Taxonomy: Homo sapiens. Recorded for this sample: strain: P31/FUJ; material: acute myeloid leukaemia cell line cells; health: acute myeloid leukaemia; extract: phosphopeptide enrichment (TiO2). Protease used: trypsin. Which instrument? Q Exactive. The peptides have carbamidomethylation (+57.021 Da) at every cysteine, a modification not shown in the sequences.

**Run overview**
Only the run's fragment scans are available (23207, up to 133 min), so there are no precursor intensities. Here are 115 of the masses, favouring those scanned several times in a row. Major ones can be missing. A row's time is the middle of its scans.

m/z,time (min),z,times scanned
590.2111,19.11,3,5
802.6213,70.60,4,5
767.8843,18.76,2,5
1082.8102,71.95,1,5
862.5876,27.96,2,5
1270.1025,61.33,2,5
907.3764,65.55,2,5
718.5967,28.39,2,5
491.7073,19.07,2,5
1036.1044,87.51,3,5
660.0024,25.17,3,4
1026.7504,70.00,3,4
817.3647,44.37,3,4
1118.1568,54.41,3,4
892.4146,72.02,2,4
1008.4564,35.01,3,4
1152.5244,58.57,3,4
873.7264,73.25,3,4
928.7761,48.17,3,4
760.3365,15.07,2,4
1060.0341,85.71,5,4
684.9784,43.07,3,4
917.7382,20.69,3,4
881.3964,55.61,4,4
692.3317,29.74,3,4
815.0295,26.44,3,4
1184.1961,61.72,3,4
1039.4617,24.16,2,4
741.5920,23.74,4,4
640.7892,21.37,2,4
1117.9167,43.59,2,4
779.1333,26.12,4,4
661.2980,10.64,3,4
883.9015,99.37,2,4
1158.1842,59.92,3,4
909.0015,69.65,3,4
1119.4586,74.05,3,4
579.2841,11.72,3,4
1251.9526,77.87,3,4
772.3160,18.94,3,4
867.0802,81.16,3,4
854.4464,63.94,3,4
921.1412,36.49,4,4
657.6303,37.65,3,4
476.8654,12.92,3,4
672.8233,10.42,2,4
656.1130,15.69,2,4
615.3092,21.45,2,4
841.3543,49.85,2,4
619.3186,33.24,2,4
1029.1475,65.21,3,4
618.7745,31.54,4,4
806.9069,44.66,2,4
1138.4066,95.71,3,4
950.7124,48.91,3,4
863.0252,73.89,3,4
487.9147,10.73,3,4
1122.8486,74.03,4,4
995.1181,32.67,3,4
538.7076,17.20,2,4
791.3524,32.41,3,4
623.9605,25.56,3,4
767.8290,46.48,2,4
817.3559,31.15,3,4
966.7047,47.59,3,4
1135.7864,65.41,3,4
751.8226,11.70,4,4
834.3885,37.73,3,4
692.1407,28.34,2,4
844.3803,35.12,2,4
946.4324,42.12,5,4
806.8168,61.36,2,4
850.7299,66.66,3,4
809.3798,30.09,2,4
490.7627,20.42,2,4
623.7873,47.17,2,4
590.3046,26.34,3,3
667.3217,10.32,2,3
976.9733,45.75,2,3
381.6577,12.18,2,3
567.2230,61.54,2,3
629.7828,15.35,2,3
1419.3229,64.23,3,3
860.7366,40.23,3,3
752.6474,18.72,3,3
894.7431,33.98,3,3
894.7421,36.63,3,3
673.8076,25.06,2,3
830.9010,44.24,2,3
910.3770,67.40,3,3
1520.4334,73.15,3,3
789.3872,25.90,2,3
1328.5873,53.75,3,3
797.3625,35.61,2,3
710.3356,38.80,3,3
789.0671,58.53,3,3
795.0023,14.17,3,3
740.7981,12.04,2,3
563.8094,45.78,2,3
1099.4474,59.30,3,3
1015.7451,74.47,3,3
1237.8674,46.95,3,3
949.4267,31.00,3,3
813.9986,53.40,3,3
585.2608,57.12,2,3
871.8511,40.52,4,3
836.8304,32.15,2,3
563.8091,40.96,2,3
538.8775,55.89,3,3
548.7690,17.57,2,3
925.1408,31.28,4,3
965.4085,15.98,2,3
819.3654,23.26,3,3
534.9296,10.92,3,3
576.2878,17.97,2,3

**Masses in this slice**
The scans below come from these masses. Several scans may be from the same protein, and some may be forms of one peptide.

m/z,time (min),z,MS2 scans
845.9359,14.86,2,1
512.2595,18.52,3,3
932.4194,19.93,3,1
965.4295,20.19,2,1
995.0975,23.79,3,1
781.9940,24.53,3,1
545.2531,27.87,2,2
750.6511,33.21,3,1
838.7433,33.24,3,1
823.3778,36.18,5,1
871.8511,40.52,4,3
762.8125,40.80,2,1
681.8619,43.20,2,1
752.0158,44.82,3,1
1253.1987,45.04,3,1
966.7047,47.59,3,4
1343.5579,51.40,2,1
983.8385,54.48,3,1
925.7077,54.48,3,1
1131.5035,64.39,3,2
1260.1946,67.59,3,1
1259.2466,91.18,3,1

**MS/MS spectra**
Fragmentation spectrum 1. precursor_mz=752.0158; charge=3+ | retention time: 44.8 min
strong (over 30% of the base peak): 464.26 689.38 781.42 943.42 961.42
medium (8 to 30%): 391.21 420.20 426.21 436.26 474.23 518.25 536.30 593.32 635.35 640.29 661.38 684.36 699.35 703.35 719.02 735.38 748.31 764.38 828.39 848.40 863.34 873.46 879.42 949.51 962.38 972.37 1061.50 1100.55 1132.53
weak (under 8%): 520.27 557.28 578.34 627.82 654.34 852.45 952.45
Fragment matches:
536.30  y4
699.35  y5 +Y
828.39  y6 +E
943.42  y7 +D
464.26  b4
689.38  b6 +PQ
873.46  b8 +PS
635.35  y5-CH4SO
879.42  y7-CH4SO
1100.55  b11-H3PO4
661.38  a6
Match: [-17.0265]-QRPVPQPSS[+79.9663]ASLDEYTLM[+15.9949]R
Confidence: toss-up, 55%
Next best: [-17.0265]-QRPVPQPSSAS[+79.9663]LDEYTLM[+15.9949]R, long shot, 30%
The peaks do not settle the modification site.
Source protein: Insulin receptor substrate 2 (IRS2, Q9Y4H2)

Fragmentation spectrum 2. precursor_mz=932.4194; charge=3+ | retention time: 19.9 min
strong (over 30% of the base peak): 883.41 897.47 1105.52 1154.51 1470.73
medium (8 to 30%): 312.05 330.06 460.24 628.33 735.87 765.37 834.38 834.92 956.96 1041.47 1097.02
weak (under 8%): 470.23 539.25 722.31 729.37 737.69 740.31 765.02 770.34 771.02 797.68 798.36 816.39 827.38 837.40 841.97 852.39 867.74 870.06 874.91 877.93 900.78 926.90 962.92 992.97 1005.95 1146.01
Fragment matches:
460.24  y4
628.33  y6 +PA
729.37  y7 +T
897.47  y9 +PA
1470.73  y14
735.87  y14++
926.90  y17++ +TNS[+79.9663]
1005.95  y19++ +SA
1041.47  y20++ +A
1154.51  y22++ +PE
827.38  y16-H3PO4++
877.93  y17-H3PO4++
956.96  y19-H3PO4++
1105.52  y22-H3PO4++
1146.01  y22-NH3++
470.23  b5-H2O
Match: TSPTTPEASATNS[+79.9663]PCTSKPATPAPSEK
Confidence: likely, 75%
Next best: TSPTTPEASAT[+79.9663]NSPCTSKPATPAPSEK, long shot, 10%
The peaks do not settle the modification site.
Source protein: Chromodomain-helicase-DNA-binding protein 3 (CHD3, Q12873)

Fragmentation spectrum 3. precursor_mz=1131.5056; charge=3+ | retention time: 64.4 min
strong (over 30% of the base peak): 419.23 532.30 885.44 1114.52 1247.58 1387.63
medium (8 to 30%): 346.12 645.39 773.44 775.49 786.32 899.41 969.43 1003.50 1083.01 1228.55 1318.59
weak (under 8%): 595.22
Fragment matches:
419.23  y4
532.30  y5 +L
645.39  y6 +I
773.44  y7 +Q
1003.50  y9 +DD
1247.58  y11 +DE
1318.59  y12 +A
1387.63  y13-H3PO4
786.32  b8-H2O
899.41  b9-H2O
1114.52  b11-H2O
1228.55  b12-NH3
Match: QDLSEGSSISQLSFAEDIS[+79.9663]ADEDDQILSQGK
Confidence: toss-up, 45%
Next best: QDLSEGSSISQLS[+79.9663]FAEDISADEDDQILSQGK, long shot, 10%; QDLS[+79.9663]EGSSISQLSFAEDISADEDDQILSQGK, long shot, 10%; QDLSEGS[+79.9663]SISQLSFAEDISADEDDQILSQGK, long shot, 10%
The peaks do not settle the modification site.
Source protein: Ribosomal RNA processing protein 1 homolog B (RRP1B, Q14684), if the peptide is right

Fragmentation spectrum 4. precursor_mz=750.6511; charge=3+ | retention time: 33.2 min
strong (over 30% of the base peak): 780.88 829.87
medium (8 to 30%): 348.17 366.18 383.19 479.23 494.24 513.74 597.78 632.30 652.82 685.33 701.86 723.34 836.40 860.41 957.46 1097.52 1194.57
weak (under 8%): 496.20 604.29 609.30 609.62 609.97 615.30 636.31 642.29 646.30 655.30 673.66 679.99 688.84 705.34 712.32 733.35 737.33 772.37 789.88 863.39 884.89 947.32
Fragment matches:
636.31  y5
723.34  y6 +S
860.41  y7 +H
957.46  y8 +P
479.23  y8++
366.18  b3 +DLH
494.24  b4 +Q
705.34  y6-H2O
513.74  y9-H3PO4++
1097.52  y10-H3PO4
1194.57  y11-H3PO4
597.78  y11-H3PO4++
829.87  y15-H3PO4++
348.17  b3-H2O
Match: DLHQPSLS[+79.9663]PAS[+79.9663]PHSQGFER
Confidence: likely, 70%
Next best: DLHQPS[+79.9663]LSPAS[+79.9663]PHSQGFER, long shot, 30%
The peaks do not settle the modification site.
Source protein: Oxysterol-binding protein-related protein 8 (OSBPL8, Q9BZF1)

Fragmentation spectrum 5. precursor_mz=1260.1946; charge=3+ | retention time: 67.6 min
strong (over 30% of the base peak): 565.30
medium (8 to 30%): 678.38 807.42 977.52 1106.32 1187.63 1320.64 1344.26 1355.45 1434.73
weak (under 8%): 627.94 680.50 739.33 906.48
Fragment matches:
565.30  y5
678.38  y6 +I
807.42  y7 +E
906.48  y8 +V
977.52  y9 +A
1320.64  y12 +NDN
Match: VEKDYNDLFDGDDM[+15.9949]S[+79.9663]NAGDFLNDNAVEIPSFSK at M+1
Confidence: toss-up, 40%
Next best: VEKDY[+79.9663]NDLFDGDDM[+15.9949]SNAGDFLNDNAVEIPSFSK at M+1, long shot, 10%
The peaks do not settle the modification site.
Source protein: WD repeat and HMG-box DNA-binding protein 1 (WDHD1, O75717), if the peptide is right

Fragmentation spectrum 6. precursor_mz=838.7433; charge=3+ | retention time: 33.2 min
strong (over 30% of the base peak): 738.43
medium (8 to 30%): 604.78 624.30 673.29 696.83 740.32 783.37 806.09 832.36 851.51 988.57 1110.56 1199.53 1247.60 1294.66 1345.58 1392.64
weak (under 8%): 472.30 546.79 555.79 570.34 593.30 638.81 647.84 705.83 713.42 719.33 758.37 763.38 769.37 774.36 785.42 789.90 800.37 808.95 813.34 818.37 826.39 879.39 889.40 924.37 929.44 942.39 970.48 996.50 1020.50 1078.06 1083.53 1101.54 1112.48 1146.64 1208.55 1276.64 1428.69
Fragment matches:
570.34  y6
738.43  y8 +PA
851.51  y9 +L
988.57  y10 +H
1146.64  y12 +SA
808.95  y17++
832.36  b15++
1101.54  y22-NH3++
970.48  b9-H3PO4
1428.69  b14-H3PO4
783.37  b15-H3PO4++
806.09  precursor-H3PO4+++
Match: KS[+79.9663]PTM[+15.9949]EQAVQTASAHLPAPAAVGR
Confidence: toss-up, 45%
Next best: KSPTM[+15.9949]EQAVQT[+79.9663]ASAHLPAPAAVGR, long shot, 30%; KSPT[+79.9663]M[+15.9949]EQAVQTASAHLPAPAAVGR, long shot, 5%
The peaks do not settle the modification site.
Source protein: Protein LSM14 homolog A (LSM14A, Q8ND56)

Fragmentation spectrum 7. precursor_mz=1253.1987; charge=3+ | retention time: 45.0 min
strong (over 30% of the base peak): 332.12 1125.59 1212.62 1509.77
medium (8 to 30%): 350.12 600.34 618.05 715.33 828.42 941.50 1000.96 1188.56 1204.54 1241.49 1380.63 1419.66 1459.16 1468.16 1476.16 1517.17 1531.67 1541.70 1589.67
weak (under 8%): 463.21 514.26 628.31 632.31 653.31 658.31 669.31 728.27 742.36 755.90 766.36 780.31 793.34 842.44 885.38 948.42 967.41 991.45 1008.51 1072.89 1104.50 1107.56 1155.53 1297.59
Fragment matches:
514.26  y4
628.31  y5 +N
715.33  y6 +S
828.42  y7 +L
941.50  y8 +I
1125.59  y10 +PS
1212.62  y11 +S
1509.77  y14 +PSI
1008.51  y18++
463.21  b4
793.34  b7 +ENS
967.41  b9 +SS
1241.49  b11 +NC
332.12  b3-H2O
Match: DSFIENSSSNCTSGSS[+79.9663]KPNS[+79.9663]PSISPSILSNTEHK at M+2
Confidence: long shot, 20%
Next best: DSFIENSSSNCTS[+79.9663]GSSKPNS[+79.9663]PSISPSILSNTEHK at M+2, long shot, 20%; DSFIENSSSNCTSGS[+79.9663]SKPNS[+79.9663]PSISPSILSNTEHK at M+2, long shot, 15%; DSFIENSSSNCT[+79.9663]SGSSKPNS[+79.9663]PSISPSILSNTEHK at M+2, long shot, 10%
The peaks do not settle the modification site.
Source protein: Ataxin-2 (ATXN2, Q99700), if the peptide is right

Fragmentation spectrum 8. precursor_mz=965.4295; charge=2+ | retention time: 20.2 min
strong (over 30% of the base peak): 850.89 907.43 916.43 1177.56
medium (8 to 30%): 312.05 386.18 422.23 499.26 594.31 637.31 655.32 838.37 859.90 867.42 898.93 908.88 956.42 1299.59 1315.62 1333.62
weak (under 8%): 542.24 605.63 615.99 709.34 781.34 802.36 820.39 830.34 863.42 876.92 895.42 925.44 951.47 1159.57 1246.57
Fragment matches:
422.23  y4
594.31  y6 +TA
709.34  y7 +D
838.37  y8 +E
951.47  y9 +L
1177.56  y11 +PE
908.88  y16++
499.26  b4
1159.57  y11-H2O
1246.57  y12-H3PO4
1333.62  y13-H3PO4
859.90  y16-H3PO4++
655.32  b6-H3PO4
916.43  precursor-H3PO4++
956.42  precursor-H2O++
Match: IPCKSS[+79.9663]PELEDTATSSK
Confidence: very likely, 90%
Next best: IPCKS[+79.9663]SPELEDTATSSK, long shot, 10%
The peaks do not settle the modification site.
Source protein: Proliferation marker protein Ki-67 (MKI67, P46013)

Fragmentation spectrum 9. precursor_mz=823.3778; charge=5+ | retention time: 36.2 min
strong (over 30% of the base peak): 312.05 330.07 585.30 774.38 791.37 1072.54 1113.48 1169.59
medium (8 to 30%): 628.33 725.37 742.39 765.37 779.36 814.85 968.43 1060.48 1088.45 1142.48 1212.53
Fragment matches: -
Match: none found

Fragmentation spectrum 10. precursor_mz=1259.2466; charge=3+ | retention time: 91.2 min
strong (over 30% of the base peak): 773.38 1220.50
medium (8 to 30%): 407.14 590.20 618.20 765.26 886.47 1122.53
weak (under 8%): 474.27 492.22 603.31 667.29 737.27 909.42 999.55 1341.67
Fragment matches:
474.27  y4
773.38  y7 +PSD
886.47  y8 +L
999.55  y9 +L
1341.67  y12 +NNN
1220.50  b10-NH3
Match: CPS[+79.9663]PLFLENVPSIPVEDDESQNNNLLPSDEGLR at M+1
Confidence: toss-up, 50%
Source protein: Interleukin-1 receptor-associated kinase 3 (IRAK3, Q9Y616), if the peptide is right

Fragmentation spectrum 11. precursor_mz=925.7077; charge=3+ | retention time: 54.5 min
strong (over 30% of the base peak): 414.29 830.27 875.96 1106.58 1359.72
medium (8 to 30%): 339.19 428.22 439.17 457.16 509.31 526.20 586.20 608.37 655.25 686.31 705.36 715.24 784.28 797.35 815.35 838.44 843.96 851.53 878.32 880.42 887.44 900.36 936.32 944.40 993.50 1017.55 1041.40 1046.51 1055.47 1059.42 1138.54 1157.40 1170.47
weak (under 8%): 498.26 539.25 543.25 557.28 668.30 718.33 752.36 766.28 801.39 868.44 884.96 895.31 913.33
Fragment matches:
439.17  y3 +S[+79.9663]PR
526.20  y4 +S
655.25  y5 +E
784.28  y6 +E
913.33  y7 +E
457.16  y7++
1157.40  y9 +DE
830.27  y13++
936.32  y15++ +PD
557.28  y5-H3PO4
686.31  y6-H3PO4
766.28  y6-H2O
815.35  y7-H3PO4
895.31  y7-H2O
944.40  y8-H3PO4
1059.42  y9-H3PO4
509.31  b6-H2O
608.37  b7-H2O
586.20  int(PDDEE)
715.24  int(PDDEEE)
Match: GSLVGLVDYPDDEEEDEEEESS[+79.9663]PR
Confidence: very likely, 85%
Source protein: Serine/threonine-protein phosphatase 4 regulatory subunit 3B (PPP4R3B, Q5MIZ7)

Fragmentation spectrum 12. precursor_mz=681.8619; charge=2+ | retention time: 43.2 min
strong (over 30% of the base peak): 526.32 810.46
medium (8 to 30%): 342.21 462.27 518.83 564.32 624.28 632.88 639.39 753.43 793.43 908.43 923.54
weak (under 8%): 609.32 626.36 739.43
Fragment matches:
624.28  y5
908.43  y8 +GNL
342.21  b3 +LDL
626.36  b6 +LGN
739.43  b7 +L
526.32  y5-H3PO4
639.39  y6-H3PO4
753.43  y7-H3PO4
810.46  y8-H3PO4
923.54  y9-H3PO4
462.27  y9-H3PO4++
518.83  y10-H3PO4++
609.32  b6-NH3
632.88  precursor-H3PO4++
Match: LDLLGNLPGS[+79.9663]KR
Confidence: near certain, 99%
Source protein: Proliferation marker protein Ki-67 (MKI67, P46013)

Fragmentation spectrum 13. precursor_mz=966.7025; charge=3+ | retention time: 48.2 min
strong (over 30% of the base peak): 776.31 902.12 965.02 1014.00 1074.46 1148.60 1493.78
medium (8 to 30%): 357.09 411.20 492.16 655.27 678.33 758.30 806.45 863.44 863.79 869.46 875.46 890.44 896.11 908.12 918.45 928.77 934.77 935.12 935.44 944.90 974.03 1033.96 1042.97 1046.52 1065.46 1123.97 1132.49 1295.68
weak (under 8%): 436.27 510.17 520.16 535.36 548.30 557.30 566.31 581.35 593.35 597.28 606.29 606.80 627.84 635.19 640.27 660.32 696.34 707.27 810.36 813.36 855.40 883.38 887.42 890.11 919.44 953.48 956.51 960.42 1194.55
Fragment matches:
581.35  y5
806.45  y7 +PQ
953.48  y8 +M[+15.9949]
606.29  y10++ +EE
1194.55  y10-NH3
597.28  y10-H2O++
813.36  y14-H3PO4++
1074.46  y18-H3PO4++
520.16  b5-H2O
635.19  b6-H2O
Match: DGDSYDPYDFS[+79.9663]DTEEEM[+15.9949]PQVHTPK
Confidence: toss-up, 55%
Next best: DGDSYDPYDFSDT[+79.9663]EEEM[+15.9949]PQVHTPK, long shot, 30%
The peaks do not settle the modification site.
Source protein: DNA replication licensing factor MCM3 (MCM3, P25205)

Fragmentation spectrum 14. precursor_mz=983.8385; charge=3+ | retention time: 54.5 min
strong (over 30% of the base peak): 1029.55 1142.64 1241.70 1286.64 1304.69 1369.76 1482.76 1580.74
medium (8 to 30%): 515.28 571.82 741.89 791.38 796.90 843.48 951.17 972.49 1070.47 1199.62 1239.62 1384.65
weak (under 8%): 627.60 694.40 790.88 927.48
Fragment matches:
1070.47  y9
1580.74  y15
790.88  y15++
843.48  b7
1029.55  b8 +W
515.28  b8++
1142.64  b9 +I
571.82  b9++
1241.70  b10 +V
1369.76  b11 +Q
694.40  y7-H3PO4
972.49  y9-H3PO4
1199.62  y12-H3PO4
1286.64  y13-H3PO4
1482.76  y15-H3PO4
741.89  y15-H3PO4++
1304.69  b24-H3PO4++
951.17  precursor-H3PO4+++
791.38  y15++ iso1
Match: LIRPEYAWIVQPVSGAVYDRPGAS[+79.9663]PK
Confidence: very likely, 90%
Source protein: Nuclear pore complex protein Nup160 (NUP160, Q12769)

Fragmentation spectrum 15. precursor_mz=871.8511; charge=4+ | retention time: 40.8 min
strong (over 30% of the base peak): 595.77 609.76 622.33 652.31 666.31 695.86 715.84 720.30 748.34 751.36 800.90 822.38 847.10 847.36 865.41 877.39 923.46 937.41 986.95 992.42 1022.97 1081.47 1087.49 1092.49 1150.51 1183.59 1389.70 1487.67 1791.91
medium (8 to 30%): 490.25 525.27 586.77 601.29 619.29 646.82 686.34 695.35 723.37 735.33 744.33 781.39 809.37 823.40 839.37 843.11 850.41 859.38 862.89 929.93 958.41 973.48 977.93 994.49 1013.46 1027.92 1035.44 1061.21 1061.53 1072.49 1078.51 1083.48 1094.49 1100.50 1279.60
Fragment matches: -
Match: no reliable match

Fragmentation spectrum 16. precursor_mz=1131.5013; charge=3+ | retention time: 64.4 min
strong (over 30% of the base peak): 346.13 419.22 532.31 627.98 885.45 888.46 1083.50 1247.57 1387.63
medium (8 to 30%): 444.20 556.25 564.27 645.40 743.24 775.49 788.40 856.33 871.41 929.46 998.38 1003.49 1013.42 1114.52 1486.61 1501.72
Fragment matches:
419.22  y4
532.31  y5 +L
645.40  y6 +I
888.46  y8 +DQ
1003.49  y9 +D
1247.57  y11 +DE
444.20  b4
1387.63  y13-H3PO4
1114.52  b11-H2O
Match: QDLSEGSSISQLSFAEDIS[+79.9663]ADEDDQILSQGK
Confidence: long shot, 35%
Next best: QDLSEGSS[+79.9663]ISQLSFAEDISADEDDQILSQGK, long shot, 5%
The peaks do not settle the modification site.
Source protein: Ribosomal RNA processing protein 1 homolog B (RRP1B, Q14684), if the peptide is right

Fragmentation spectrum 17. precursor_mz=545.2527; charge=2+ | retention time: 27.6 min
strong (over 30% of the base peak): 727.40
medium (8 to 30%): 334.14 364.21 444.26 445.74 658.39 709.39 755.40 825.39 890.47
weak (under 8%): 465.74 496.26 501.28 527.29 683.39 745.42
Fragment matches:
444.26  y4
658.39  y6 +LT
825.39  y7 +S[+79.9663]
527.29  y5-H2O
727.40  y7-H3PO4
364.21  y7-H3PO4++
890.47  y8-H3PO4
445.74  y8-H3PO4++
334.14  b3-H3PO4
496.26  precursor-H3PO4++
Match: TYS[+79.9663]LTTPAR
Confidence: near certain, 98%
Source protein: Insulin receptor substrate 2 (IRS2, Q9Y4H2)

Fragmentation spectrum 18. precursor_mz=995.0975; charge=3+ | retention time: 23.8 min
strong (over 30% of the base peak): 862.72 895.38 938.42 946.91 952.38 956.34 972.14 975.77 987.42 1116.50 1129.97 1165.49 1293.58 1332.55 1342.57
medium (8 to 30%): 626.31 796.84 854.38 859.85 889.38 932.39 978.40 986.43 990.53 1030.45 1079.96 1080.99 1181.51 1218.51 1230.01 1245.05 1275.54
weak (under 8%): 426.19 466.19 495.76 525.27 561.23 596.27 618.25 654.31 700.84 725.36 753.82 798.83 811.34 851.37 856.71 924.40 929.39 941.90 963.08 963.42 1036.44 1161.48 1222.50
Fragment matches:
626.31  y5
990.53  y9
495.76  y9++
700.84  y13++
941.90  y17++
1165.49  y22++
1230.01  y23++ +E
1342.57  y26++ +PGA
895.38  y26+++
525.27  b6
654.31  b7 +E
725.36  b8 +A
1129.97  b23++
1030.45  y20-H3PO4++
1080.99  y21-H3PO4++
1116.50  y22-H3PO4++
1245.05  y25-H3PO4++
1293.58  y26-H3PO4++
Match: VAEPGAEATSSTGEES[+79.9663]GSEHPPAVPMHNK
Confidence: toss-up, 55%
Next best: VAEPGAEATSSTGEESGS[+79.9663]EHPPAVPMHNK, long shot, 20%; VAEPGAEATS[+79.9663]STGEESGSEHPPAVPMHNK, long shot, 5%
The peaks do not settle the modification site.
Source protein: Ribosomal RNA processing protein 1 homolog B (RRP1B, Q14684), if the peptide is right

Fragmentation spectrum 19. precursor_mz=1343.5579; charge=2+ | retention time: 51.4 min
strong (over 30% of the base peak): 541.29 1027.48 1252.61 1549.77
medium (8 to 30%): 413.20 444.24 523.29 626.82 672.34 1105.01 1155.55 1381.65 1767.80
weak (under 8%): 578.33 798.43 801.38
Fragment matches:
444.24  y4
541.29  y5 +P
672.34  y6 +M
801.38  y7 +E
1027.48  y9 +PE
523.29  y5-H2O
Match: TLSVAAAFNEDEDS[+79.9663]EPEEMPPEAK
Confidence: toss-up, 40%
Next best: TLS[+79.9663]VAAAFNEDEDSEPEEMPPEAK, long shot, 10%; T[+79.9663]LSVAAAFNEDEDSEPEEMPPEAK, long shot, 10%
The peaks do not settle the modification site.
Source protein: PEST proteolytic signal-containing nuclear protein (PCNP, Q8WW12), if the peptide is right

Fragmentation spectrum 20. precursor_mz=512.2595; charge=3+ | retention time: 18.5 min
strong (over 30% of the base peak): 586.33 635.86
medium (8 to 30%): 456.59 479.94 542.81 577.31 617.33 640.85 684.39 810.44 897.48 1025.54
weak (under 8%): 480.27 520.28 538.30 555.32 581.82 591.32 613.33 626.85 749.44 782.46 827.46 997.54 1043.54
Fragment matches:
520.28  y5
617.33  y6 +P
827.46  y8 +PL
542.81  y10++ +TR
586.33  y11++ +S
635.86  y12++ +V
684.39  y13++ +P
456.59  y13+++
810.44  y8-NH3
577.31  y11-H2O++
626.85  y12-H2O++
538.30  b11-H3PO4++
581.82  b12-H3PO4++
Match: S[+79.9663]PVSTRPLPSASQK
Confidence: near certain, 99%
Source protein: Protein LSM14 homolog A (LSM14A, Q8ND56)

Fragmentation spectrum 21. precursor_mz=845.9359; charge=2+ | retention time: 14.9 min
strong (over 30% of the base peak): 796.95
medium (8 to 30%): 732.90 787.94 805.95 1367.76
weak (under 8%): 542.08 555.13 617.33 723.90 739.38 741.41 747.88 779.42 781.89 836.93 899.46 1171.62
Fragment matches:
617.33  y6
1367.76  y13
1171.62  b10
723.90  b14-H3PO4++
796.95  precursor-H3PO4++
836.93  precursor-H2O++
Match: RS[+79.9663]PVSTRPLPSASQK
Confidence: very likely, 85%
Source protein: Protein LSM14 homolog A (LSM14A, Q8ND56)

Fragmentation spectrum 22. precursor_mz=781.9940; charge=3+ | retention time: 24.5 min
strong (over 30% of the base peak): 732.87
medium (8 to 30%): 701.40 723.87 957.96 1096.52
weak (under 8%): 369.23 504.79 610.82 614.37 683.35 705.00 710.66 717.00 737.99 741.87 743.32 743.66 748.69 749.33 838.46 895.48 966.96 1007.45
Fragment matches:
614.37  y5
701.40  y6 +S
838.46  y7 +H
895.48  y8 +G
504.79  y9++ +L
610.82  y11++ +PD
749.33  precursor-H3PO4+++
Match: T[+79.9663]NSSDSERS[+79.9663]PDLGHSTQIPR
Confidence: long shot, 20%
Next best: TNSS[+79.9663]DSERS[+79.9663]PDLGHSTQIPR, long shot, 20%; TNS[+79.9663]SDSERS[+79.9663]PDLGHSTQIPR, long shot, 15%; TNSSDS[+79.9663]ERS[+79.9663]PDLGHSTQIPR, long shot, 10%
The peaks do not settle the modification site.
Source protein: Phosphofurin acidic cluster sorting protein 1 (PACS1, Q6VY07), if the peptide is right

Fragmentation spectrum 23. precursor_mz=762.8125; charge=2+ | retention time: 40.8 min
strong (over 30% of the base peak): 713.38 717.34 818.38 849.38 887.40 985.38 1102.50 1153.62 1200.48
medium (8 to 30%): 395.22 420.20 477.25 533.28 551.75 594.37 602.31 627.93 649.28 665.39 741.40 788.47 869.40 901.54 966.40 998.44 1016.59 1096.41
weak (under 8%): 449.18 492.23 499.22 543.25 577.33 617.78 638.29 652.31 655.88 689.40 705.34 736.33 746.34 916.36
Fragment matches:
420.20  y3 +NMR
533.28  y4 +L
916.36  y7 +TDS[+79.9663]
602.31  y5-H3PO4
717.34  y6-H3PO4
818.38  y7-H3PO4
985.38  y8-H3PO4
1200.48  y10-H3PO4
Match: ILSQS[+79.9663]TDS[+79.9663]LNMR
Confidence: very likely, 85%
Next best: ILS[+79.9663]QSTDS[+79.9663]LNMR, long shot, 10%
The peaks do not settle the modification site.
Source protein: Rho guanine nucleotide exchange factor 2 (ARHGEF2, Q92974)

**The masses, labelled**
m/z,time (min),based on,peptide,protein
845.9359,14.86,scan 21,RS[+79.9663]PVSTRPLPSASQK,LSM14A
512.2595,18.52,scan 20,S[+79.9663]PVSTRPLPSASQK,LSM14A
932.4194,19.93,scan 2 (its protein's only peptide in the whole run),TSPTTPEASATNS[+79.9663]PCTSKPATPAPSEK (site uncertain),CHD3 (rests on one peptide)
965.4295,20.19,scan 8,IPCKSS[+79.9663]PELEDTATSSK (site uncertain),MKI67
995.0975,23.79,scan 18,VAEPGAEATSSTGEES[+79.9663]GSEHPPAVPMHNK (uncertain),"RRP1B, if the peptide is right"
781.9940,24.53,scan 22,T[+79.9663]NSSDSERS[+79.9663]PDLGHSTQIPR (only a guess),"PACS1, if the peptide is right"
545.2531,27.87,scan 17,TYS[+79.9663]LTTPAR,IRS2
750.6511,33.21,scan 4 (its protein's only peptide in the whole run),DLHQPSLS[+79.9663]PAS[+79.9663]PHSQGFER (site uncertain),OSBPL8 (rests on one peptide)
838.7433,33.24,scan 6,KS[+79.9663]PTM[+15.9949]EQAVQTASAHLPAPAAVGR (site uncertain),LSM14A
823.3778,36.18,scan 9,unlabelled,-
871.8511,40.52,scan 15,unlabelled,-
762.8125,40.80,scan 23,ILSQS[+79.9663]TDS[+79.9663]LNMR (site uncertain),ARHGEF2
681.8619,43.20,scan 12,LDLLGNLPGS[+79.9663]KR,MKI67
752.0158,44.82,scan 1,[-17.0265]-QRPVPQPSS[+79.9663]ASLDEYTLM[+15.9949]R (site uncertain),IRS2
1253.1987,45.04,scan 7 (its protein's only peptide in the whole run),DSFIENSSSNCTSGSS[+79.9663]KPNS[+79.9663]PSISPSILSNTEHK at M+2 (only a guess),"ATXN2, if the peptide is right (rests on one peptide)"
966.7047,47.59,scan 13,DGDSYDPYDFS[+79.9663]DTEEEM[+15.9949]PQVHTPK (site uncertain),MCM3
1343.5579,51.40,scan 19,TLSVAAAFNEDEDS[+79.9663]EPEEMPPEAK (only a guess),"PCNP, if the peptide is right"
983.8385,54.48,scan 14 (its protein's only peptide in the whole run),LIRPEYAWIVQPVSGAVYDRPGAS[+79.9663]PK,NUP160 (rests on one peptide)
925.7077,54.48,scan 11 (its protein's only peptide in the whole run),GSLVGLVDYPDDEEEDEEEESS[+79.9663]PR,PPP4R3B (rests on one peptide)
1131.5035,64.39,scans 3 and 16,QDLSEGSSISQLSFAEDIS[+79.9663]ADEDDQILSQGK (only a guess),"RRP1B, if the peptide is right"
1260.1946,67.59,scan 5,VEKDYNDLFDGDDM[+15.9949]S[+79.9663]NAGDFLNDNAVEIPSFSK at M+1 (only a guess),"WDHD1, if the peptide is right"
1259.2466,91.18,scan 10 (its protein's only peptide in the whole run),CPS[+79.9663]PLFLENVPSIPVEDDESQNNNLLPSDEGLR at M+1 (uncertain),"IRAK3, if the peptide is right (rests on one peptide)"

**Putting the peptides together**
- Scans 1 and 17: 2 peptides of Insulin receptor substrate 2 (IRS2, Q9Y4H2). These scans cover residues 575-602 of its 1338 residues.
- Scans 6, 20 and 21: 3 peptides of Protein LSM14 homolog A (LSM14A, Q8ND56). These scans cover residues 191-229 of its 463 residues.
- Scans 8 and 12: 2 peptides of Proliferation marker protein Ki-67 (MKI67, P46013). These scans cover residues 1928-1939 and 2823-2839 of its 3256 residues.